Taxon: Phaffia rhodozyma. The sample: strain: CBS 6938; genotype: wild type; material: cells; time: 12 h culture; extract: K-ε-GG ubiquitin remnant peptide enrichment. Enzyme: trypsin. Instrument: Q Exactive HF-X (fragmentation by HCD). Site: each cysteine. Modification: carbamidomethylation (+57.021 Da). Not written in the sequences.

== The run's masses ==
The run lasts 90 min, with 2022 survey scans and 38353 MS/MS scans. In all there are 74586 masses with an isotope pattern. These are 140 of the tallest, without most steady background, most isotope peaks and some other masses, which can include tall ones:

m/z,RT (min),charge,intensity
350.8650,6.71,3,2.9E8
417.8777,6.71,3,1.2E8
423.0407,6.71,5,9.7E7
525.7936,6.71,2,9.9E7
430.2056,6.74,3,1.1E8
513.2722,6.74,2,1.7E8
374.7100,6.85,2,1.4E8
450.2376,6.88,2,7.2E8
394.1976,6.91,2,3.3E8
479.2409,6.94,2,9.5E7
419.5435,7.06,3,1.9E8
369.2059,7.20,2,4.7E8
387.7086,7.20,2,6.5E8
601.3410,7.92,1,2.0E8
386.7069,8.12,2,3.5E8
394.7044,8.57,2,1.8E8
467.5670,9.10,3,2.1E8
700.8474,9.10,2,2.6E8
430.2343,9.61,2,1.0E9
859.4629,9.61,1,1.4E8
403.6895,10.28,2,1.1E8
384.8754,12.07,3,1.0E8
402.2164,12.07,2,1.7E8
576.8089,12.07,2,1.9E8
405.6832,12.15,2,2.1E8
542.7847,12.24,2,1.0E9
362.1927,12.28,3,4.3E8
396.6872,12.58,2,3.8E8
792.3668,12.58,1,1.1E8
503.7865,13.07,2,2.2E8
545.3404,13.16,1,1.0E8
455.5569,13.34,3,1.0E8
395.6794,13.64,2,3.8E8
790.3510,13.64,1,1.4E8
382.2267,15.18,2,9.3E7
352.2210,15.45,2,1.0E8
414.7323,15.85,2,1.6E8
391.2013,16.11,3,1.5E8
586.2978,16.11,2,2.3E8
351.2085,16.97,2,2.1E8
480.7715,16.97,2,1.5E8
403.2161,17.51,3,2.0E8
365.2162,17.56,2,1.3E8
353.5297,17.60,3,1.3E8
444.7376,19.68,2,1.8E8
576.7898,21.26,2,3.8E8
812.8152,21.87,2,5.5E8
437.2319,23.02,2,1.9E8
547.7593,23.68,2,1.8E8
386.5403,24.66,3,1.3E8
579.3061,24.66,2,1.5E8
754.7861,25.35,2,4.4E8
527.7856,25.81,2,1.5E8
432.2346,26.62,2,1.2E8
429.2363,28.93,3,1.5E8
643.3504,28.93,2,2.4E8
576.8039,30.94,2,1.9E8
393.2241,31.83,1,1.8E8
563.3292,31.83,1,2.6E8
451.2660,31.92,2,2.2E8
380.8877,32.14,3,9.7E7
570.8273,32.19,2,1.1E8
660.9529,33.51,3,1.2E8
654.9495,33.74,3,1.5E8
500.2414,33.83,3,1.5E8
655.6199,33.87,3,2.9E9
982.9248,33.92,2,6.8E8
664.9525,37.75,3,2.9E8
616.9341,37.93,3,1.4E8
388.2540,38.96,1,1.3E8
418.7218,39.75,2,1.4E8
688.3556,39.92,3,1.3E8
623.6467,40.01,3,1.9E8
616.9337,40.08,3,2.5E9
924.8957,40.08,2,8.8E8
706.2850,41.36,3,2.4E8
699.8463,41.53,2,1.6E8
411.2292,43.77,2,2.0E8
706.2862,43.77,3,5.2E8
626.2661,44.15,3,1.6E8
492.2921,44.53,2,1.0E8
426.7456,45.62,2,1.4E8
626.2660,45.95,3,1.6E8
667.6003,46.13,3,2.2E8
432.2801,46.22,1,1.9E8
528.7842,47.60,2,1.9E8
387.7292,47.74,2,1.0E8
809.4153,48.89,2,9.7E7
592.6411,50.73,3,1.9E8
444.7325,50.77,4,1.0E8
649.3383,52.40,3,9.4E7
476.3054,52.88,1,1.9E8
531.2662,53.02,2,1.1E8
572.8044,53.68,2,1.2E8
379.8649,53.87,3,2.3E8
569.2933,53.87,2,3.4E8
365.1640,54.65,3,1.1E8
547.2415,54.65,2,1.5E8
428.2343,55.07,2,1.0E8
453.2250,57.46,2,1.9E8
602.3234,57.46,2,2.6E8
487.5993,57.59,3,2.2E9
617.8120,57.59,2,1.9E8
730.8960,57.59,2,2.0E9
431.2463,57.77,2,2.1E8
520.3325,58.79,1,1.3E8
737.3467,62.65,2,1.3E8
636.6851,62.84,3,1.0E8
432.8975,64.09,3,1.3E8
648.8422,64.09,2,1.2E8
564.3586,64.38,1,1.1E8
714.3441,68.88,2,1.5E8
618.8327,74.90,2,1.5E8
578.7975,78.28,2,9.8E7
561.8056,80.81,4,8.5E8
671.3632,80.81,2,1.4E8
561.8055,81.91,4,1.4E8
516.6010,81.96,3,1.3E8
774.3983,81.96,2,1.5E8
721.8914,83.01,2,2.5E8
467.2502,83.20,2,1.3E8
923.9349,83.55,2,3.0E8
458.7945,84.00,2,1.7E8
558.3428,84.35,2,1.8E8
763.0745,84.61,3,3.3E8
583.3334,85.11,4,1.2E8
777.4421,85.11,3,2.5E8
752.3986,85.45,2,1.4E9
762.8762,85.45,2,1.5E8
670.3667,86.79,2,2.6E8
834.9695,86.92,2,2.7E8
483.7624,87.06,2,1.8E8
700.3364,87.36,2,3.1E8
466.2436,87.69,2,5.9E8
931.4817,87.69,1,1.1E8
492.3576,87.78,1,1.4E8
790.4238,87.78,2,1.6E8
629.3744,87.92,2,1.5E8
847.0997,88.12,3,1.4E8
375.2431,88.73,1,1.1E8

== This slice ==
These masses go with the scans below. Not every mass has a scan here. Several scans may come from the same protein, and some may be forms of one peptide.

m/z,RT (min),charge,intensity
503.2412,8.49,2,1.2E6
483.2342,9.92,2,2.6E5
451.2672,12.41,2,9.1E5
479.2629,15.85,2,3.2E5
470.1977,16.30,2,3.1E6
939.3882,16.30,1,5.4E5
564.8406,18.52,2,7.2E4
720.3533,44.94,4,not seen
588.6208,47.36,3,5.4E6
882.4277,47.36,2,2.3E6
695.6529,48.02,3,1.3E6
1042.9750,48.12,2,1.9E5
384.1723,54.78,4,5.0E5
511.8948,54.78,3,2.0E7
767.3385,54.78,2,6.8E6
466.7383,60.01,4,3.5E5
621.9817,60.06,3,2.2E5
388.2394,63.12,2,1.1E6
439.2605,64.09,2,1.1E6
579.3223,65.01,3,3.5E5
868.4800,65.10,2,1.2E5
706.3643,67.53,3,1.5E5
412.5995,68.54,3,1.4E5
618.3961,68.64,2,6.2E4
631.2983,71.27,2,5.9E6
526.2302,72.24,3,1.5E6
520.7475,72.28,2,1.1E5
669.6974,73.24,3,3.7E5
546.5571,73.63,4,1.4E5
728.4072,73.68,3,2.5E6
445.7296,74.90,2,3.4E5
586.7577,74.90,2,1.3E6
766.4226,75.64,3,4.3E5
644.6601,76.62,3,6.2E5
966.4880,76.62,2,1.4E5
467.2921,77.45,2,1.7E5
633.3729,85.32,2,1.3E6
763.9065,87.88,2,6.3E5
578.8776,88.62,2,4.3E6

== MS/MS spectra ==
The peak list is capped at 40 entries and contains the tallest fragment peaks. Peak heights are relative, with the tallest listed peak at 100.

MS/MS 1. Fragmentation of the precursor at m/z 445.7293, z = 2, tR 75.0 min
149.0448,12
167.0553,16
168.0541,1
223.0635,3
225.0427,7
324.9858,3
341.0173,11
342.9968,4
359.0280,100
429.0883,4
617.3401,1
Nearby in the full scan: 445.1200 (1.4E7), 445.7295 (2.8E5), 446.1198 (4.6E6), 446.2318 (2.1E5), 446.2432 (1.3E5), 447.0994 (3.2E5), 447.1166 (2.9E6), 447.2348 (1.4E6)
Leading candidate: SWPFPTR (tentative)
Peak labels: 617.3401 y5

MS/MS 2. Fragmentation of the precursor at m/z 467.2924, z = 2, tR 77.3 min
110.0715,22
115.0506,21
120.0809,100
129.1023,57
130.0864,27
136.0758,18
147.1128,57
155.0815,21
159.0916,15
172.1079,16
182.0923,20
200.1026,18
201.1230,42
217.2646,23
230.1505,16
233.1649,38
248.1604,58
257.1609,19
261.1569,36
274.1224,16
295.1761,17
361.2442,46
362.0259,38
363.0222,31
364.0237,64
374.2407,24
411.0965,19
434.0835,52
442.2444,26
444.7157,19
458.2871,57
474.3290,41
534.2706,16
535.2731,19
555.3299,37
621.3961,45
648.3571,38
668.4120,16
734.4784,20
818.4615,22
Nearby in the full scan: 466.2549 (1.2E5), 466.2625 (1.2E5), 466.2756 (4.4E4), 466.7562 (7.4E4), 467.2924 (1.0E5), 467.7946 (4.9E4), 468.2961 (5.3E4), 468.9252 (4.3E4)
Leading candidate: QALFILTK (firm)
Peak labels: 120.0809 immonium F, 129.1023 y1-H2O, 130.0864 y1-NH3, 147.1128 y1, 172.1079 a2, 182.0923 b2-H2O, 200.1026 b2, 230.1505 y2-H2O, 248.1604 y2, 295.1761 b3-H2O, 361.2442 y3, 374.2407 internal LFI, 442.2444 b4-H2O, 458.2871 precursor-H2O^2, 474.3290 y4, 555.3299 b5-H2O, 621.3961 y5, 668.4120 b6-H2O, 734.4784 y6

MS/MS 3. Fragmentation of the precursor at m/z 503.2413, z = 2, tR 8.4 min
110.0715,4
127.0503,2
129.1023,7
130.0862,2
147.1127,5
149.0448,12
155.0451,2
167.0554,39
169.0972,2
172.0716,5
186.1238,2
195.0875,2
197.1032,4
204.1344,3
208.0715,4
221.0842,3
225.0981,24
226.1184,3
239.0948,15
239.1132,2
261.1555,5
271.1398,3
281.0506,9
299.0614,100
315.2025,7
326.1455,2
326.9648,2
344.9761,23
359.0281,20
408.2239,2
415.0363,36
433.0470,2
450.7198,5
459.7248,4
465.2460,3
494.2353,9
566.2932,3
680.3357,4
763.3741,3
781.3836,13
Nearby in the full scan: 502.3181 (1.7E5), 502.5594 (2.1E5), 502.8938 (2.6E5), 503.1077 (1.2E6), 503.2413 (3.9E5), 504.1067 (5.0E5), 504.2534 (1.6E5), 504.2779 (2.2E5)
Leading candidate: SHTNTGFGGK (firm)
Peak labels: 110.0715 immonium H, 129.1023 y1-H2O, 130.0862 y1-NH3, 147.1127 y1, 186.1238 y2-H2O, 197.1032 a2, 204.1344 y2, 225.0981 b2, 261.1555 y3, 326.1455 b3, 408.2239 y4, 450.7198 y9-H2O^2, 459.7248 y9^2, 465.2460 y5, 494.2353 precursor-H2O^2, 566.2932 y6, 680.3357 y7, 763.3741 y8-H2O, 781.3836 y8

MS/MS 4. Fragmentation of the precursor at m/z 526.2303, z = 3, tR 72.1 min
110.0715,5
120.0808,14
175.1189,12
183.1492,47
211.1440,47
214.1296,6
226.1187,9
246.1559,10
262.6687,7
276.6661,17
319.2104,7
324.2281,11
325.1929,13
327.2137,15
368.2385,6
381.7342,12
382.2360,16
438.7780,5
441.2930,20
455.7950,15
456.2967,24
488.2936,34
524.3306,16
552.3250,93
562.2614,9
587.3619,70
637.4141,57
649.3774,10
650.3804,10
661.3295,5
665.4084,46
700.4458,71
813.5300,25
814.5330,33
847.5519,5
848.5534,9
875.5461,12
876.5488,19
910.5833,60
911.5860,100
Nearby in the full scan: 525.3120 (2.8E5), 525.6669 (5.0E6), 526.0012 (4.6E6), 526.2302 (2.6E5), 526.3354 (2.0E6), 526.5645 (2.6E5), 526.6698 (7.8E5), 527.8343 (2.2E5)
Leading candidate: [+43.0058]-HCWQNFVDYHK (speculative)
Peak labels: 110.0715 immonium H, 120.0808 immonium F, 562.2614 y4, 661.3295 y5

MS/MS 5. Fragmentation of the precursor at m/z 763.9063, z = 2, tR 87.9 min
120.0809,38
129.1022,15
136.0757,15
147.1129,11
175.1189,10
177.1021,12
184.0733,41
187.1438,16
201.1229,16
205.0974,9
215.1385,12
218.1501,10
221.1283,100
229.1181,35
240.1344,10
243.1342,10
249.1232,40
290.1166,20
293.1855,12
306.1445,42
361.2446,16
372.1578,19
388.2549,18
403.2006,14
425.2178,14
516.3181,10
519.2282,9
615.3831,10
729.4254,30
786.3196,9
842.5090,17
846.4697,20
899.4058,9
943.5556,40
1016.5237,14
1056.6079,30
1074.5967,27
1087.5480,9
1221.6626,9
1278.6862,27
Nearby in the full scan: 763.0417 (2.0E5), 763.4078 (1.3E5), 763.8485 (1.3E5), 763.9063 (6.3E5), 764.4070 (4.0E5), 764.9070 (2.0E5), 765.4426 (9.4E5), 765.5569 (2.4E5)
Leading candidate: TFGFMTINVQGLAK (firm)
Peak labels: 120.0809 immonium F, 129.1022 y1-H2O, 147.1129 y1, 177.1021 internal FG-CO, 187.1438 internal TI-CO, 201.1229 y2-NH3, 205.0974 internal FG, 215.1385 internal TI, 218.1501 y2, 221.1283 a2, 249.1232 b2, 306.1445 b3, 388.2549 y4, 516.3181 y5, 615.3831 y6, 729.4254 y7, 842.5090 y8, 943.5556 y9, 1074.5967 y10, 1221.6626 y11, 1278.6862 y12

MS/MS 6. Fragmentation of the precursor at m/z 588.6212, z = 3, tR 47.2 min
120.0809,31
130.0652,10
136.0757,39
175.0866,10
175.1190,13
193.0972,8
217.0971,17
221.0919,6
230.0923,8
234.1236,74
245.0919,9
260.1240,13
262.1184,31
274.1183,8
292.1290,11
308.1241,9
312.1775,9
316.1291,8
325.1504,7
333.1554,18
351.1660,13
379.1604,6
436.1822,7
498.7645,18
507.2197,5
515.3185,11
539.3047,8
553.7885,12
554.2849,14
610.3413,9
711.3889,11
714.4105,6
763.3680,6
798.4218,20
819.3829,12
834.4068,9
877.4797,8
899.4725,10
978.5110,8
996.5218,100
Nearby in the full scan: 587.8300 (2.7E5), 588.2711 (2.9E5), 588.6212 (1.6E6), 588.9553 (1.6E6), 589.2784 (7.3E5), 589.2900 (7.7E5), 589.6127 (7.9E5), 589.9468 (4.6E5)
Leading candidate: NFASGYQPTSTANIHR (firm)
Peak labels: 120.0809 immonium F, 136.0757 immonium Y, 175.1190 y1, 193.0972 internal GY-CO, 221.0919 internal GY, 234.1236 a2, 245.0919 b2-NH3, 260.1240 internal STA, 262.1184 b2, 292.1290 internal YQ, 308.1241 internal SGY, 312.1775 y2, 316.1291 b3-NH3, 333.1554 b3, 379.1604 internal ASGY, 436.1822 internal SGYQ, 498.7645 y9^2, 539.3047 y4, 553.7885 y10-H2O^2, 554.2849 y10-NH3^2, 610.3413 y5, 711.3889 y6, 798.4218 y7, 899.4725 y8, 978.5110 y9-H2O, 996.5218 y9

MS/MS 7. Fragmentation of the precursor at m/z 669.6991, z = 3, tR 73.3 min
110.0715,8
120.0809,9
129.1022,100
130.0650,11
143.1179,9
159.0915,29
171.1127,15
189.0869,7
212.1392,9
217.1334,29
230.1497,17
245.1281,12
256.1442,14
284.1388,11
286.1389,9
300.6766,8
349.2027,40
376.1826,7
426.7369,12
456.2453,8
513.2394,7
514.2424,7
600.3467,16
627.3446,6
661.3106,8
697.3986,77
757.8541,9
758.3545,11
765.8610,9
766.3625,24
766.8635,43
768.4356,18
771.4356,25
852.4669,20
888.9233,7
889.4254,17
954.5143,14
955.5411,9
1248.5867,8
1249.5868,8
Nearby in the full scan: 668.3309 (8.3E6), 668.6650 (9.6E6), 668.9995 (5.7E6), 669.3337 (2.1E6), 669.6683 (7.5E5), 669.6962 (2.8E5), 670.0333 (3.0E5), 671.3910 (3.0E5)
Leading candidate: VAANK[+114.0429]VDIQWAPPVAASR (good)
Peak labels: 143.1179 a2, 159.0915 immonium W, 171.1127 b2, 300.6766 y6^2, 349.2027 b6^2, 456.2453 internal VDIQ, 600.3467 y6, 697.3986 b6, 768.4356 y8, 954.5143 y9

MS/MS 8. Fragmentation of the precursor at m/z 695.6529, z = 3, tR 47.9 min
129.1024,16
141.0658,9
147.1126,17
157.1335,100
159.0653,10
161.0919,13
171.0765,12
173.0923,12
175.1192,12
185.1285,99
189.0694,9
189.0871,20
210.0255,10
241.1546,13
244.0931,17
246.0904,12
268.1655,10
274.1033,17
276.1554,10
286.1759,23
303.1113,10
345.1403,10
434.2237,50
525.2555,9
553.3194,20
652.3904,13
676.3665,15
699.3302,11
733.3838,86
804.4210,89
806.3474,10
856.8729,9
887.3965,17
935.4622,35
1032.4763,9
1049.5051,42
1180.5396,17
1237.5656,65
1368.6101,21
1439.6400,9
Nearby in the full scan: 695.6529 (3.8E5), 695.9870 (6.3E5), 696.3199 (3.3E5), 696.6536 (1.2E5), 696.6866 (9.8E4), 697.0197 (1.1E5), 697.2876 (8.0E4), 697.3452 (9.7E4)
Leading candidate: LATSTGDAMGMNMAGK[+114.0429]GTEK (firm)
Peak labels: 129.1024 y1-H2O, 147.1126 y1, 157.1335 a2, 161.0919 internal TS-CO, 171.0765 internal TS-H2O, 173.0923 internal AT, 185.1285 b2, 189.0694 internal MG, 189.0871 internal TS, 244.0931 internal GDA, 246.0904 internal MN, 268.1655 b3-H2O, 274.1033 internal TGD, 276.1554 y2, 286.1759 b3, 303.1113 internal GMN, 345.1403 internal TGDA, 434.2237 y4, 525.2555 y9^2, 676.3665 y5, 699.3302 b8-H2O, 733.3838 y6, 804.4210 y7, 806.3474 y15^2, 856.8729 y16^2, 887.3965 b10-H2O, 935.4622 y8, 1032.4763 y9-NH3, 1049.5051 y9, 1180.5396 y10, 1237.5656 y11, 1368.6101 y12, 1439.6400 y13

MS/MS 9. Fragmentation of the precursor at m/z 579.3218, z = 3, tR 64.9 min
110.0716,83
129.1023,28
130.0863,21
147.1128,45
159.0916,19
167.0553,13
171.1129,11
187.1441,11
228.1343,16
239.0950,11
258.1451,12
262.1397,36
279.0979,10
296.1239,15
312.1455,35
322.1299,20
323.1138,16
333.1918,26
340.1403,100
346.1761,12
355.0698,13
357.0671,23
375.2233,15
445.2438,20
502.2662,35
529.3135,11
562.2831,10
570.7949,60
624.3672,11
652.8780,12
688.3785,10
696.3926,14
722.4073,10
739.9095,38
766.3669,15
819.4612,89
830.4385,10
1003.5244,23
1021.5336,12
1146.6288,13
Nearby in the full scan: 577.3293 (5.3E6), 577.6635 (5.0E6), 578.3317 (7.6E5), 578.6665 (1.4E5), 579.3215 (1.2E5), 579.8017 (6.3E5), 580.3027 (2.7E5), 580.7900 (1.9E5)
Leading candidate: SGISSGPPARPTVPVWK (good)
Peak labels: 129.1023 y1-H2O, 130.0863 y1-NH3, 147.1128 y1, 159.0916 immonium W, 258.1451 b3, 333.1918 y2, 529.3135 y4, 624.3672 y11^2, 652.8780 y12^2, 696.3926 y13^2, 739.9095 y14^2

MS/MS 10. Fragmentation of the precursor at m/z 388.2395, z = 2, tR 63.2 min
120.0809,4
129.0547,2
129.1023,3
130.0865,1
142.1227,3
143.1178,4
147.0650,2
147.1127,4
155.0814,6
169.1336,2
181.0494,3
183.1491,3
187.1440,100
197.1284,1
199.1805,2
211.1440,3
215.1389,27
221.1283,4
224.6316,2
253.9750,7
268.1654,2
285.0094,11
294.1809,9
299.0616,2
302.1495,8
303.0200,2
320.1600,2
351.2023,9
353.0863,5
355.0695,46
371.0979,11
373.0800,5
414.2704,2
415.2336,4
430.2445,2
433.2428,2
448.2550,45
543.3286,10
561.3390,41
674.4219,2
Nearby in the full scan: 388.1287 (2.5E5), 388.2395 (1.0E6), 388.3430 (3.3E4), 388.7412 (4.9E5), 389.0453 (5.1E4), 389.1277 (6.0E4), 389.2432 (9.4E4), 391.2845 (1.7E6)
Leading candidate: TILPGFK (firm)
Peak labels: 120.0809 immonium F, 129.1023 y1-H2O, 130.0865 y1-NH3, 147.1127 y1, 155.0814 internal PG, 183.1491 internal LP-CO, 187.1440 a2, 197.1284 b2-H2O, 211.1440 internal LP, 215.1389 b2, 224.6316 y4^2, 268.1654 internal LPG, 294.1809 y2, 302.1495 internal PGF, 351.2023 y3, 415.2336 internal LPGF, 430.2445 y4-H2O, 448.2550 y4, 561.3390 y5, 674.4219 y6

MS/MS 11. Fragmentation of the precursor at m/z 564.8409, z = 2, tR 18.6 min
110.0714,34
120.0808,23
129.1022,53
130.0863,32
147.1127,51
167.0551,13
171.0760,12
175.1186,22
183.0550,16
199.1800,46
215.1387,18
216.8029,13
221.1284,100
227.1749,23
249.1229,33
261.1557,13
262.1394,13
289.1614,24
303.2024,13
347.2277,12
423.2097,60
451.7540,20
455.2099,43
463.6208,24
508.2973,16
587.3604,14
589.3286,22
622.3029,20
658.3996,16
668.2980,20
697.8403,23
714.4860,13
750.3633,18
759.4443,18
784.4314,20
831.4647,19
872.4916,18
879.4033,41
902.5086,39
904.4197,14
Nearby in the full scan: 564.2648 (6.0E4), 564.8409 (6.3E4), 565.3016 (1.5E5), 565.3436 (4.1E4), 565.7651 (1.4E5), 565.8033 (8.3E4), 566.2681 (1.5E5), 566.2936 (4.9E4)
Leading candidate: LLAK[+114.0429]TAGVNK (good)
Peak labels: 129.1022 y1-H2O, 130.0863 y1-NH3, 147.1127 y1, 199.1800 a2, 227.1749 b2, 261.1557 y2, 451.7540 y8^2, 508.2973 y9^2, 589.3286 y6, 831.4647 y7, 902.5086 y8

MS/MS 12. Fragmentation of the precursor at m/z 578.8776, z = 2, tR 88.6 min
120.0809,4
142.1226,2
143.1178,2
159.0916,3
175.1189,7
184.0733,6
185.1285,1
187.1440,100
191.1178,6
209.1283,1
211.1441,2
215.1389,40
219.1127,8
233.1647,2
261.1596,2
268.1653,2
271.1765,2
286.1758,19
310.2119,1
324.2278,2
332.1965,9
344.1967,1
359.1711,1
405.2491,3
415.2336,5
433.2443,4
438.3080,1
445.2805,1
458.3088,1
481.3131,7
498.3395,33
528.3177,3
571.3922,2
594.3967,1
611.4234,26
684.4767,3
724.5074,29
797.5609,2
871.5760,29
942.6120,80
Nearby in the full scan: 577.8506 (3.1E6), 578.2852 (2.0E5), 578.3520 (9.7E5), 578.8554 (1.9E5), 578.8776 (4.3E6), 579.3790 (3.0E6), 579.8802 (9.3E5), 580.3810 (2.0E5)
Leading candidate: TIAFLLPLLR (firm)
Peak labels: 120.0809 immonium F, 175.1189 y1, 185.1285 internal IA, 187.1440 a2, 191.1178 internal AF-CO, 211.1441 internal LP, 215.1389 b2, 219.1127 internal AF, 233.1647 internal FL-CO, 261.1596 internal FL, 268.1653 b3-H2O, 271.1765 y2-NH3, 286.1758 b3, 324.2278 internal LLP, 332.1965 internal IAF, 405.2491 a4, 415.2336 b4-H2O, 433.2443 b4, 445.2805 internal IAFL, 481.3131 y4-NH3, 498.3395 y4, 528.3177 b5-H2O, 594.3967 y5-NH3, 611.4234 y5, 724.5074 y6, 871.5760 y7, 942.6120 y8

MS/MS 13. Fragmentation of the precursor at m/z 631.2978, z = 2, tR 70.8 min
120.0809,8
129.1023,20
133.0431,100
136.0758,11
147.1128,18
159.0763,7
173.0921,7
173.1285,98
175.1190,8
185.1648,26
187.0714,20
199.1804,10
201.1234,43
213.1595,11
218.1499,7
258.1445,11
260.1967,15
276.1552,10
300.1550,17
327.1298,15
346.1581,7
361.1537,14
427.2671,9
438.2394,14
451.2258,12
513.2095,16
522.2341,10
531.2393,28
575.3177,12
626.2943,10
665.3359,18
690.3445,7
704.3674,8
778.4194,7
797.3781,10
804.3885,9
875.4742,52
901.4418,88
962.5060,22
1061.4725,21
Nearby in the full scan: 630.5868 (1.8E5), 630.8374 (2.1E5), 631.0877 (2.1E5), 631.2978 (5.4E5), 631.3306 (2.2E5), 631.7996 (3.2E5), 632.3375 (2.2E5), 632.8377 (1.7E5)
Leading candidate: SLCPNDWIEK (firm)
Peak labels: 129.1023 y1-H2O, 133.0431 immonium C(cam), 147.1128 y1, 173.1285 a2, 201.1234 b2, 258.1445 y2-H2O, 276.1552 y2, 327.1298 internal PND, 361.1537 b3, 451.2258 y7^2, 513.2095 internal PNDW, 522.2341 y8-H2O^2, 531.2393 y8^2, 575.3177 y4, 626.2943 internal PNDWI, 690.3445 y5, 804.3885 y6, 901.4418 y7, 1061.4725 y8

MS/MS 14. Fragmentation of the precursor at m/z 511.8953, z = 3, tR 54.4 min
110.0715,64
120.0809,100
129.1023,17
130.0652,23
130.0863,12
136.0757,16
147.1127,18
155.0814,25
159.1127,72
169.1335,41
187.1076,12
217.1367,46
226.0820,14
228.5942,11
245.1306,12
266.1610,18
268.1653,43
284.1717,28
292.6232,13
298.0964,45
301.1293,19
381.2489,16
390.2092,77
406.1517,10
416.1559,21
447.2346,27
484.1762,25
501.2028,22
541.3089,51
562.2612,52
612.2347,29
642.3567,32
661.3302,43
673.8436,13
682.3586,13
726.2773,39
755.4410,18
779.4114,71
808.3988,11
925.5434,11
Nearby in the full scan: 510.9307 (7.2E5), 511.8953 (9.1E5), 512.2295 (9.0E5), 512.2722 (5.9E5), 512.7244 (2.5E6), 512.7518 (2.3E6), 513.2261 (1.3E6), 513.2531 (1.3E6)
Leading candidate: HCWQNFVDYHK (firm)
Peak labels: 110.0715 immonium H, 120.0809 immonium F, 129.1023 y1-H2O, 130.0863 y1-NH3, 136.0757 immonium Y, 147.1127 y1, 266.1610 y2-H2O, 284.1717 y2, 298.0964 b2, 301.1293 internal YH, 416.1559 internal DYH, 447.2346 y3, 484.1762 b3, 562.2612 y4, 612.2347 b4, 661.3302 y5, 726.2773 b5, 808.3988 y6

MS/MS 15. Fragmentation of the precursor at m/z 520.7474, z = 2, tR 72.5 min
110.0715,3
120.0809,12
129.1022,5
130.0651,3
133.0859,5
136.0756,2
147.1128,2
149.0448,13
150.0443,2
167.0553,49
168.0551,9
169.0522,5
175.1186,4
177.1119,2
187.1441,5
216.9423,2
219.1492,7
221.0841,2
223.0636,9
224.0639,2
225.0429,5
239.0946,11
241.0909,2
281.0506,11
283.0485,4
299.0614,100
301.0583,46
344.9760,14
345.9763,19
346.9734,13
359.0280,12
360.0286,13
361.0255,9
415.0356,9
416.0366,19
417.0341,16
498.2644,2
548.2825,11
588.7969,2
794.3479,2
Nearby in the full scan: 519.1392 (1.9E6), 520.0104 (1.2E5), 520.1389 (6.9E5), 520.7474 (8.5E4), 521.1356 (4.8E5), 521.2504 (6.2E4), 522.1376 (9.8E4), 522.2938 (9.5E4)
Leading candidate: FVMDPEFR (good)
Peak labels: 120.0809 immonium F, 175.1186 y1, 219.1492 a2, 548.2825 y4, 794.3479 y6

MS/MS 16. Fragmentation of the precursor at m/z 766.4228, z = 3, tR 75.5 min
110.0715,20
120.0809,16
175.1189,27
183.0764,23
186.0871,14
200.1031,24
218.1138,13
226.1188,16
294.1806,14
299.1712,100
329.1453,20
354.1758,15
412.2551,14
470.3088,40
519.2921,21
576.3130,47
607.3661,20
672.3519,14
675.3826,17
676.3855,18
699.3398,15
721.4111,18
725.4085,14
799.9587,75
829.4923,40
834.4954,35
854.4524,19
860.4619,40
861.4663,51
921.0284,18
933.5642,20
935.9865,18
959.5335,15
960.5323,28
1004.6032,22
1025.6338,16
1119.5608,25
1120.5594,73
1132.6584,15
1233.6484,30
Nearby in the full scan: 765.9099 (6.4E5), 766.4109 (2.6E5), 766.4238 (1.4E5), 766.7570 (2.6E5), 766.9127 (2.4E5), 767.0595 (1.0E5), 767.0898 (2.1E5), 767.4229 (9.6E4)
Leading candidate: [+42.0106]-SAQQK[+114.0429]PQAGLQAVLNHPVVR (firm)
Peak labels: 110.0715 immonium H, 175.1189 y1, 183.0764 b2-H2O, 329.1453 b3, 354.1758 internal PQAG, 470.3088 y4, 607.3661 y5, 699.3398 b5, 721.4111 y6, 799.9587 y15^2, 834.4954 y7, 921.0284 y16^2, 933.5642 y8, 1004.6032 y9, 1132.6584 y10
Probably co-isolated: LGQICVGQVGPQFK [z=2] - 294.1806 y2, 299.1712 b3, 412.2551 b4, 519.2921 y4, 576.3130 y5, 675.3826 y6, 860.4619 y8, 959.5335 y9, 1119.5608 y10

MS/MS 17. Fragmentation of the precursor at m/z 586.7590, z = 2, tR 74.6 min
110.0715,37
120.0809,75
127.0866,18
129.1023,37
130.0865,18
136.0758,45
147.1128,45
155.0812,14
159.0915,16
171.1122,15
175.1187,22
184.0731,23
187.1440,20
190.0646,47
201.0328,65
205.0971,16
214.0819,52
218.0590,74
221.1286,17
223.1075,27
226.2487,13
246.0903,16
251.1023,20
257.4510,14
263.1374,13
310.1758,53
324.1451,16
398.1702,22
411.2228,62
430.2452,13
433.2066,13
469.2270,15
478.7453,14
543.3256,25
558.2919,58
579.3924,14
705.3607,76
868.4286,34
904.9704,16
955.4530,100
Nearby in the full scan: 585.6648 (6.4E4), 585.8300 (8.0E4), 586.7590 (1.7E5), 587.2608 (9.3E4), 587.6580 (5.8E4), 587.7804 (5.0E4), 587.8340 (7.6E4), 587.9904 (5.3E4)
Leading candidate: GCSYFFTYK (firm)
Peak labels: 120.0809 immonium F, 129.1023 y1-H2O, 130.0865 y1-NH3, 136.0758 immonium Y, 147.1128 y1, 190.0646 a2, 218.0590 b2, 223.1075 internal SY-CO, 251.1023 internal SY, 310.1758 y2, 398.1702 internal SYF, 411.2228 y3, 469.2270 y7-H2O^2, 558.2919 y4, 705.3607 y5, 868.4286 y6, 955.4530 y7

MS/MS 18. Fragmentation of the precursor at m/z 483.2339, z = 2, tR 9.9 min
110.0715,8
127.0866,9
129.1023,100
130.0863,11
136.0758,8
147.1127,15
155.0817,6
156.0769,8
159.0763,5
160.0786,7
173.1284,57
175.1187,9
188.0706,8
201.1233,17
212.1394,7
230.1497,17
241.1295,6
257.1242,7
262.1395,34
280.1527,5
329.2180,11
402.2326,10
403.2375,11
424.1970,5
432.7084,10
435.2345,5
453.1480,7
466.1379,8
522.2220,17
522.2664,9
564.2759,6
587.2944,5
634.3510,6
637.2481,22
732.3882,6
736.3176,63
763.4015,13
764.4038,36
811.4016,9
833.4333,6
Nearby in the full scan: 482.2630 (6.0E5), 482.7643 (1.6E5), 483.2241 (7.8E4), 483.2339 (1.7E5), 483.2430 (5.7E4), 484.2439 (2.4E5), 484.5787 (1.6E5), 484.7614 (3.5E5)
Leading candidate: TKVDMEDK (firm)
Peak labels: 129.1023 y1-H2O, 130.0863 y1-NH3, 147.1127 y1, 212.1394 b2-H2O, 230.1497 b2, 262.1395 y2, 329.2180 b3, 424.1970 y7-NH3^2, 432.7084 y7^2, 522.2220 y4, 637.2481 y5, 736.3176 y6

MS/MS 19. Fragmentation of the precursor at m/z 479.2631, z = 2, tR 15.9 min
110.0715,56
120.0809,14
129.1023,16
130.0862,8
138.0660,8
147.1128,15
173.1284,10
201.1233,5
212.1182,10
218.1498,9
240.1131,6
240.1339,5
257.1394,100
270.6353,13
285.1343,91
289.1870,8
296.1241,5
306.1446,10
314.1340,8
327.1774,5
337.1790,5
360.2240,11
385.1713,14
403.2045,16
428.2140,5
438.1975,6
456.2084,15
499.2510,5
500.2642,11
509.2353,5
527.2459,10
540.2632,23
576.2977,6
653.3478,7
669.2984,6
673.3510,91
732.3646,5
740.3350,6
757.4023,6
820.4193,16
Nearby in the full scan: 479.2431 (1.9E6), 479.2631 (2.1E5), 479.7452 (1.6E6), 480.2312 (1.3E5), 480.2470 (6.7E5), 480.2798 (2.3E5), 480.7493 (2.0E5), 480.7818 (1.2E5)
Leading candidate: SIEKPMPR (speculative)
Peak labels: 173.1284 a2, 201.1233 b2, 403.2045 y3, 500.2642 y4, 757.4023 y6
Probably co-isolated: HFPSEAAAK [z=2] - 147.1128 y1, 218.1498 y2, 285.1343 b2, 289.1870 y3, 360.2240 y4, 576.2977 y6, 669.2984 b6, 673.3510 y7, 740.3350 b7, 820.4193 y8

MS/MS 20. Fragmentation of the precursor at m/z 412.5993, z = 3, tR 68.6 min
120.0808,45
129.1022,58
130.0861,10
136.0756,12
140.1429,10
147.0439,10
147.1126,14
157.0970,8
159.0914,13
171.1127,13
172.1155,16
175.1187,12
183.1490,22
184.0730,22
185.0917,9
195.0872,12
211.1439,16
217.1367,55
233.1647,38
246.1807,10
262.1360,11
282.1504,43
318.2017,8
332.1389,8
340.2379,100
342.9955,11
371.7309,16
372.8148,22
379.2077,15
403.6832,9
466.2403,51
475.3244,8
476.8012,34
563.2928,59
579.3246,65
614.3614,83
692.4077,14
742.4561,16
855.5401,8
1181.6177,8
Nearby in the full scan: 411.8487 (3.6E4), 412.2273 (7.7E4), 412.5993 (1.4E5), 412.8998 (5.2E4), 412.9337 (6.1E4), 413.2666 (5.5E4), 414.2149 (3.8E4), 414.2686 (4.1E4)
Leading candidate: IGLPLKPSALAR (good)
Peak labels: 171.1127 b2, 175.1187 y1, 318.2017 y9^3, 371.7309 y7^2, 476.8012 y9^2, 614.3614 y6, 742.4561 y7, 855.5401 y8

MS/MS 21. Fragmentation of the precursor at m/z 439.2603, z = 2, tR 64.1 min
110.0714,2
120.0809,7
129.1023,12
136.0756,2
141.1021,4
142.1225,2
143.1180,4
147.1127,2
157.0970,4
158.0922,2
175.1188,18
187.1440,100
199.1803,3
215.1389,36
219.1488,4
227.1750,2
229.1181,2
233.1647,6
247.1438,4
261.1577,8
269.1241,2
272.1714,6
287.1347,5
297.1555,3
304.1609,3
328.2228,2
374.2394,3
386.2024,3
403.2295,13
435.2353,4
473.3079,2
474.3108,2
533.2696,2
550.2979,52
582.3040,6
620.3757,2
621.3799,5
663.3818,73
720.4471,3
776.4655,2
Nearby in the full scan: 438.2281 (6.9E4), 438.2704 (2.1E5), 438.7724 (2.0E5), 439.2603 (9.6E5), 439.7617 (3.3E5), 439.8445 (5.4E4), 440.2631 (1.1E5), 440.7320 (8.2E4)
Leading candidate: TLIFVER (firm)
Peak labels: 120.0809 immonium F, 158.0922 y1-NH3, 175.1188 y1, 187.1440 a2, 199.1803 internal LI-CO, 215.1389 b2, 219.1488 internal FV-CO, 227.1750 internal LI, 229.1181 internal VE, 233.1647 internal IF-CO, 247.1438 internal FV, 261.1577 internal IF, 287.1347 y2-NH3, 304.1609 y2, 328.2228 b3, 386.2024 y3-NH3, 403.2295 y3, 533.2696 y4-NH3, 550.2979 y4, 663.3818 y5, 776.4655 y6

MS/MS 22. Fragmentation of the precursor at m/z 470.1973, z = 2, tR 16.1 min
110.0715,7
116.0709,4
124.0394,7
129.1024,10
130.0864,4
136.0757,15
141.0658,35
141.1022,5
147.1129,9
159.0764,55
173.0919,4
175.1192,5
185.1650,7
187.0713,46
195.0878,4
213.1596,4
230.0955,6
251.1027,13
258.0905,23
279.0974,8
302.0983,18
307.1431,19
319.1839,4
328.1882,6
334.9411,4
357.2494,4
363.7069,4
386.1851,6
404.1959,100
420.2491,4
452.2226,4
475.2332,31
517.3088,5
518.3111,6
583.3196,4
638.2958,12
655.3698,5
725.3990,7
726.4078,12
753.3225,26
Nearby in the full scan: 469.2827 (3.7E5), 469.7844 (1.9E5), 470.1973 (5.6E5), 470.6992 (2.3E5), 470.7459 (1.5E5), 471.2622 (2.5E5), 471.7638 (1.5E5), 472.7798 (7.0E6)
Leading candidate: GEDYAPCK (firm)
Peak labels: 129.1024 y1-H2O, 130.0864 y1-NH3, 136.0757 immonium Y, 147.1129 y1, 159.0764 a2, 187.0713 b2, 230.0955 internal PC-CO, 251.1027 internal DY-CO, 258.0905 internal PC, 279.0974 internal DY, 302.0983 b3, 307.1431 y2, 386.1851 y3-H2O, 404.1959 y3, 475.2332 y4, 638.2958 y5, 753.3225 y6

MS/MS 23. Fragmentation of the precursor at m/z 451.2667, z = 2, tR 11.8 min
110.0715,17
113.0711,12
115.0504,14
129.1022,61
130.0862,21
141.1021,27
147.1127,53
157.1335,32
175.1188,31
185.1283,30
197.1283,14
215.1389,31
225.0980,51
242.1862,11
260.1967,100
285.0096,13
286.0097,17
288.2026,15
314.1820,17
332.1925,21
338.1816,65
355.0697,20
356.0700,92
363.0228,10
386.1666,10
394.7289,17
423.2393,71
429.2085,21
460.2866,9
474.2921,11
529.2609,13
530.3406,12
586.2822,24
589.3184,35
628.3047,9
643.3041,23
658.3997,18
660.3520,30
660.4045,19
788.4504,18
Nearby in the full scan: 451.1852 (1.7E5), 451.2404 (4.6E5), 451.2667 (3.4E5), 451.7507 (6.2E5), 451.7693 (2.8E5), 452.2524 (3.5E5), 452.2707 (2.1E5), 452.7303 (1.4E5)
Leading candidate: LAAWK[+114.0429]AK (tentative)
Peak labels: 129.1022 y1-H2O, 130.0862 y1-NH3, 147.1127 y1, 157.1335 a2, 185.1283 b2, 394.7289 y6^2, 460.2866 y3, 788.4504 y6

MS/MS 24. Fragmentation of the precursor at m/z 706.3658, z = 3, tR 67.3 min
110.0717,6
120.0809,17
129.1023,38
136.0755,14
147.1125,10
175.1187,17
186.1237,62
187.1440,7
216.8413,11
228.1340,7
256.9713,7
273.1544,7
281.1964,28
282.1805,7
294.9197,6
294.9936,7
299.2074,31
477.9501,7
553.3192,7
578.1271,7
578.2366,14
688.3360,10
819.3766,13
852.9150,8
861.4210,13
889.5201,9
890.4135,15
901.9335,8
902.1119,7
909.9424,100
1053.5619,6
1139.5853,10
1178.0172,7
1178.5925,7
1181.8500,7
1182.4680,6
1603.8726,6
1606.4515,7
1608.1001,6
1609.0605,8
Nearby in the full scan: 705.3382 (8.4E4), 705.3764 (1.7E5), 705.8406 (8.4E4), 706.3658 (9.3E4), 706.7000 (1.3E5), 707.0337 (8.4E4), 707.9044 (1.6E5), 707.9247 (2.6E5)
Leading candidate: GKIPPYSLEK[+114.0429]ALQNCER (good)
Peak labels: 136.0755 immonium Y, 175.1187 y1, 186.1237 b2, 281.1964 b3-H2O, 282.1805 b3-NH3, 299.2074 b3, 578.2366 y4, 819.3766 y6, 861.4210 y13^2, 890.4135 y7, 909.9424 y14^2

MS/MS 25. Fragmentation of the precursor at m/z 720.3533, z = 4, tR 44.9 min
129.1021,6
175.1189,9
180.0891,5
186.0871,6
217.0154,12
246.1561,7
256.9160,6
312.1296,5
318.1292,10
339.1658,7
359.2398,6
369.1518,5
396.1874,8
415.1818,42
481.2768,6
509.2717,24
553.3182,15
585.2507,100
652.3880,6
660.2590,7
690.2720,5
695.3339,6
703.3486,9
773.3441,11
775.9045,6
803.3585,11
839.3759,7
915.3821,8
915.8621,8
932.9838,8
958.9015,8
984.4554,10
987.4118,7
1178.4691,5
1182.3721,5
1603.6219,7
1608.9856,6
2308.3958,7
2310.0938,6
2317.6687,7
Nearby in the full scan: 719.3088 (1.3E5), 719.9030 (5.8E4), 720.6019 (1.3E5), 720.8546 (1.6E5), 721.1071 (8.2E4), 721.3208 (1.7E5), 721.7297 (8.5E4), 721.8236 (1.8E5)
Leading candidate: unassigned

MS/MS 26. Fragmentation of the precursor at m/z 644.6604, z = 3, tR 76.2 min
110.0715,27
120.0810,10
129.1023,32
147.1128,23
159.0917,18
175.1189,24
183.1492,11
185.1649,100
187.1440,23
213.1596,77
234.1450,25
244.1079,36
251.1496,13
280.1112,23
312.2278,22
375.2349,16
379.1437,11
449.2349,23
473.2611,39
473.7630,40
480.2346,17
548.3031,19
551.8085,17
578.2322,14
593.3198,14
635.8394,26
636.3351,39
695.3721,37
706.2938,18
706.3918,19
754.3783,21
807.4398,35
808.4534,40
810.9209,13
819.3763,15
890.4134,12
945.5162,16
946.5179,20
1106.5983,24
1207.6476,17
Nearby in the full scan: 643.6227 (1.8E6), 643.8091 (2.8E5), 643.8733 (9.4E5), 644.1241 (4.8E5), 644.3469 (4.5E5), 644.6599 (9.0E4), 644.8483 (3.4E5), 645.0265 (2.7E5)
Compared with scan 24, this peptide measures about 185.12 Da lighter. The peaks in common include that scan's y1, y4, y6 and y7.
Leading candidate: IPPYSLEK[+114.0429]ALQNCER (good)
Peak labels: 175.1189 y1, 183.1492 a2, 578.2322 y4, 706.2938 y5, 819.3763 y6, 890.4134 y7
Probably co-isolated: WGVHLFVGGTSK [z=2] - 147.1128 y1, 234.1450 y2, 244.1079 b2, 449.2349 y5, 480.2346 b4, 548.3031 y6, 593.3198 b5, 695.3721 y7, 808.4534 y8, 945.5162 y9

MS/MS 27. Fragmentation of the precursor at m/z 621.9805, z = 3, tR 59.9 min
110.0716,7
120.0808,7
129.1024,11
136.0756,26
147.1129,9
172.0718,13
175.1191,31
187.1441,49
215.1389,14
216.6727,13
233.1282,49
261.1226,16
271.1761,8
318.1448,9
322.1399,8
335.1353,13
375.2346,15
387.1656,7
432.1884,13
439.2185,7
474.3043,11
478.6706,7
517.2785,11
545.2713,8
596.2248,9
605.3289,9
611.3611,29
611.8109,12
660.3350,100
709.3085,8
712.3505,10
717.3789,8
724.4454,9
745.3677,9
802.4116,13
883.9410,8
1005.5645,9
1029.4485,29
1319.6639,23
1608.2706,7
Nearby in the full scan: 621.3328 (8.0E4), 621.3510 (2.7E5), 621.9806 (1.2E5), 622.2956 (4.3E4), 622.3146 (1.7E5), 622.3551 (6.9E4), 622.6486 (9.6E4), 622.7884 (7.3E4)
Leading candidate: PYGNLPGCSGHIHVSLR (firm)
Peak labels: 110.0716 immonium H, 136.0756 immonium Y, 172.0718 internal GN, 175.1191 y1, 233.1282 a2, 261.1226 b2, 271.1761 y2-NH3, 318.1448 b3, 335.1353 internal YGN, 375.2346 y3, 432.1884 b4, 474.3043 y4, 517.2785 a5, 545.2713 b5, 596.2248 internal PGCSGH, 611.3611 y5, 611.8109 y11^2, 660.3350 y12^2, 724.4454 y6, 802.4116 y15^2, 883.9410 y16^2, 1005.5645 y9, 1319.6639 y12

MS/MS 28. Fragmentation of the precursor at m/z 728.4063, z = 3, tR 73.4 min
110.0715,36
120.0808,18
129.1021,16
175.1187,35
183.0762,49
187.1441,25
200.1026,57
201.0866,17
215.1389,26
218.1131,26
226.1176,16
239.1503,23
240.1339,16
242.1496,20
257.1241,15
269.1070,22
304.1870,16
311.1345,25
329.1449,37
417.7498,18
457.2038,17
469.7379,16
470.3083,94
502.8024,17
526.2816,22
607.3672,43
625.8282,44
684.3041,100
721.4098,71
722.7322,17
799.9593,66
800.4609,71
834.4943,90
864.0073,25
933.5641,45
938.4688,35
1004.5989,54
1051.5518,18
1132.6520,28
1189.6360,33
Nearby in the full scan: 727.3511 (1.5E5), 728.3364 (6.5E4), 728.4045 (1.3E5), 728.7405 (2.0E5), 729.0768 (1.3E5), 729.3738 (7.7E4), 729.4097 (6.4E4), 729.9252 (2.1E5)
Relative to scan 16, this peptide measures about 114.05 Da lighter. The peaks in common include scan 16's y4, y5, y6, y7, y8, y9, y10 and y15^2. Moved by the same mass, divided by the ion's charge: that scan's y16^2 to 864.0073.
Leading candidate: [+42.0106]-SAQQKPQAGLQAVLNHPVVR (firm)
Peak labels: 110.0715 immonium H, 175.1187 y1, 183.0762 b2-H2O, 200.1026 internal AQ, 201.0866 b2, 226.1176 internal PQ, 242.1496 internal LQ, 257.1241 internal QQ, 304.1870 y5^2, 311.1345 b3-H2O, 329.1449 b3, 417.7498 y7^2, 457.2038 b4, 469.7379 b9^2, 470.3083 y4, 502.8024 y9^2, 526.2816 b10^2, 607.3672 y5, 625.8282 b12^2, 721.4098 y6, 722.7322 precursor-NH3^3, 799.9593 y15^2, 800.4609 y15^2+i, 834.4943 y7, 864.0073 y16^2, 933.5641 y8, 938.4688 b9, 1004.5989 y9, 1051.5518 b10, 1132.6520 y10

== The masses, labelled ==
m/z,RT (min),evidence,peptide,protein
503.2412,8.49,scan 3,SHTNTGFGGK,RNA helicase (A0A0F7SIA1)
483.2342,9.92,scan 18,TKVDMEDK,RNA helicase (A0A0F7SIA1)
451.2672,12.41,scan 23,LAAWK[+114.0429]AK (only a guess),"RNA helicase (A0A0F7SIA1), if the peptide is right"
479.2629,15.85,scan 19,SIEKPMPR (only a guess),"3-hydroxy-3-methylglutaryl coenzyme A reductase (A0A0F7STK7), if the peptide is right"
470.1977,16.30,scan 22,GEDYAPCK,Cytochrome c subunit vib (A0A0F7SPZ3)
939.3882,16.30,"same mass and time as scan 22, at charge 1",GEDYAPCK,Cytochrome c subunit vib (A0A0F7SPZ3)
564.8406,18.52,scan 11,LLAK[+114.0429]TAGVNK,Glutamine synthetase guanido kinase (A0A0F7STI3)
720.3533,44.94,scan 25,unknown,-
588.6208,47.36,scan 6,NFASGYQPTSTANIHR,Protein YOP1 (A0A0F7SNJ8)
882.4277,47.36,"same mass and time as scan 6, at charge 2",NFASGYQPTSTANIHR,Protein YOP1 (A0A0F7SNJ8)
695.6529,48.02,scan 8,LATSTGDAMGMNMAGK[+114.0429]GTEK,3-hydroxy-3-methylglutaryl coenzyme A reductase (A0A0F7STK7)
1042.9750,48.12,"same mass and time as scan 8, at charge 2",LATSTGDAMGMNMAGK[+114.0429]GTEK,3-hydroxy-3-methylglutaryl coenzyme A reductase (A0A0F7STK7)
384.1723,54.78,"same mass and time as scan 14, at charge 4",HCWQNFVDYHK,Cytochrome c subunit vib (A0A0F7SPZ3)
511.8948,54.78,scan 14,HCWQNFVDYHK,Cytochrome c subunit vib (A0A0F7SPZ3)
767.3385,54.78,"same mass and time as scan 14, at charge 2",HCWQNFVDYHK,Cytochrome c subunit vib (A0A0F7SPZ3)
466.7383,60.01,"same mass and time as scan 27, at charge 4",PYGNLPGCSGHIHVSLR,Glutamine synthetase guanido kinase (A0A0F7STI3)
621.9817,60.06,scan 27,PYGNLPGCSGHIHVSLR,Glutamine synthetase guanido kinase (A0A0F7STI3)
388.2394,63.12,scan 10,TILPGFK,RNA helicase (A0A0F7SIA1)
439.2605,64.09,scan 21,TLIFVER,RNA helicase (A0A0F7SIA1)
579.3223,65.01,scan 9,SGISSGPPARPTVPVWK,3-hydroxy-3-methylglutaryl coenzyme A reductase (A0A0F7STK7)
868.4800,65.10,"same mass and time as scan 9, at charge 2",SGISSGPPARPTVPVWK,3-hydroxy-3-methylglutaryl coenzyme A reductase (A0A0F7STK7)
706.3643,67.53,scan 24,GKIPPYSLEK[+114.0429]ALQNCER,3-hydroxy-3-methylglutaryl coenzyme A reductase (A0A0F7STK7)
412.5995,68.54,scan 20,IGLPLKPSALAR,RNA helicase (A0A0F7SIA1)
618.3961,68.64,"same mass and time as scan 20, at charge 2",IGLPLKPSALAR,RNA helicase (A0A0F7SIA1)
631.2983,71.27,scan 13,SLCPNDWIEK,Cytochrome c subunit vib (A0A0F7SPZ3)
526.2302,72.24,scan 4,[+43.0058]-HCWQNFVDYHK (only a guess),"Cytochrome c subunit vib (A0A0F7SPZ3), if the peptide is right"
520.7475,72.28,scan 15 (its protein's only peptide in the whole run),FVMDPEFR,Uncharacterized protein (A0A0F7STJ0) (rests on one peptide)
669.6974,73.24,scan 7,VAANK[+114.0429]VDIQWAPPVAASR,3-hydroxy-3-methylglutaryl coenzyme A reductase (A0A0F7STK7)
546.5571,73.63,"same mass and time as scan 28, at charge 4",[+42.0106]-SAQQKPQAGLQAVLNHPVVR,Protein YOP1 (A0A0F7SNJ8)
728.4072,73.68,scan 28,[+42.0106]-SAQQKPQAGLQAVLNHPVVR,Protein YOP1 (A0A0F7SNJ8)
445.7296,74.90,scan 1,SWPFPTR (uncertain),"Glycoside hydrolase, superfamily (A0A0F7SU86), if the peptide is right"
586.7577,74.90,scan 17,GCSYFFTYK,Serine/threonine-protein phosphatase (A0A0F7SHP5)
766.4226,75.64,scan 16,[+42.0106]-SAQQK[+114.0429]PQAGLQAVLNHPVVR,Protein YOP1 (A0A0F7SNJ8)
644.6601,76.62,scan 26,IPPYSLEK[+114.0429]ALQNCER,3-hydroxy-3-methylglutaryl coenzyme A reductase (A0A0F7STK7)
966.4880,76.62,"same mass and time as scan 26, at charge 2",IPPYSLEK[+114.0429]ALQNCER,3-hydroxy-3-methylglutaryl coenzyme A reductase (A0A0F7STK7)
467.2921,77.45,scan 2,QALFILTK,Serine/threonine-protein phosphatase (A0A0F7SHP5)
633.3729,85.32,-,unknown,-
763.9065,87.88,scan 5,TFGFMTINVQGLAK,"Glycoside hydrolase, superfamily (A0A0F7SU86)"
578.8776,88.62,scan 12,TIAFLLPLLR,RNA helicase (A0A0F7SIA1)

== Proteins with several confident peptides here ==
- Scans 2 and 17: 2 peptides of Serine/threonine-protein phosphatase (A0A0F7SHP5, Phaffia rhodozyma). These scans cover residues 104-111 and 299-307 of its 668 residues.
- Scans 3, 10, 12, 18, 20 and 21: 6 peptides of RNA helicase (A0A0F7SIA1, Phaffia rhodozyma). These scans cover residues 180-191, 325-332, 496-505, 701-707, 847-856 and 904-910 of its 1113 residues. Scan 23 may belong here too.
- Scans 6, 16 and 28: 2 peptides of Protein YOP1 (A0A0F7SNJ8, Phaffia rhodozyma). These scans cover residues 2-21 and 176-191 of its 193 residues.
- Scans 7, 8, 9, 24 and 26: 5 peptides of 3-hydroxy-3-methylglutaryl coenzyme A reductase (A0A0F7STK7, Phaffia rhodozyma). These scans cover residues 203-220, 322-338, 661-677 and 835-854 of its 1131 residues. Scan 19 may belong here too.
- Scans 11 and 27: 2 peptides of Glutamine synthetase guanido kinase (A0A0F7STI3, Phaffia rhodozyma). These scans cover residues 237-246 and 256-272 of its 474 residues.
- Scans 13, 14 and 22: 3 peptides of Cytochrome c subunit vib (A0A0F7SPZ3, Phaffia rhodozyma). These scans cover residues 534-544, 550-557 and 565-574 of its 590 residues. Scan 4 may belong here too.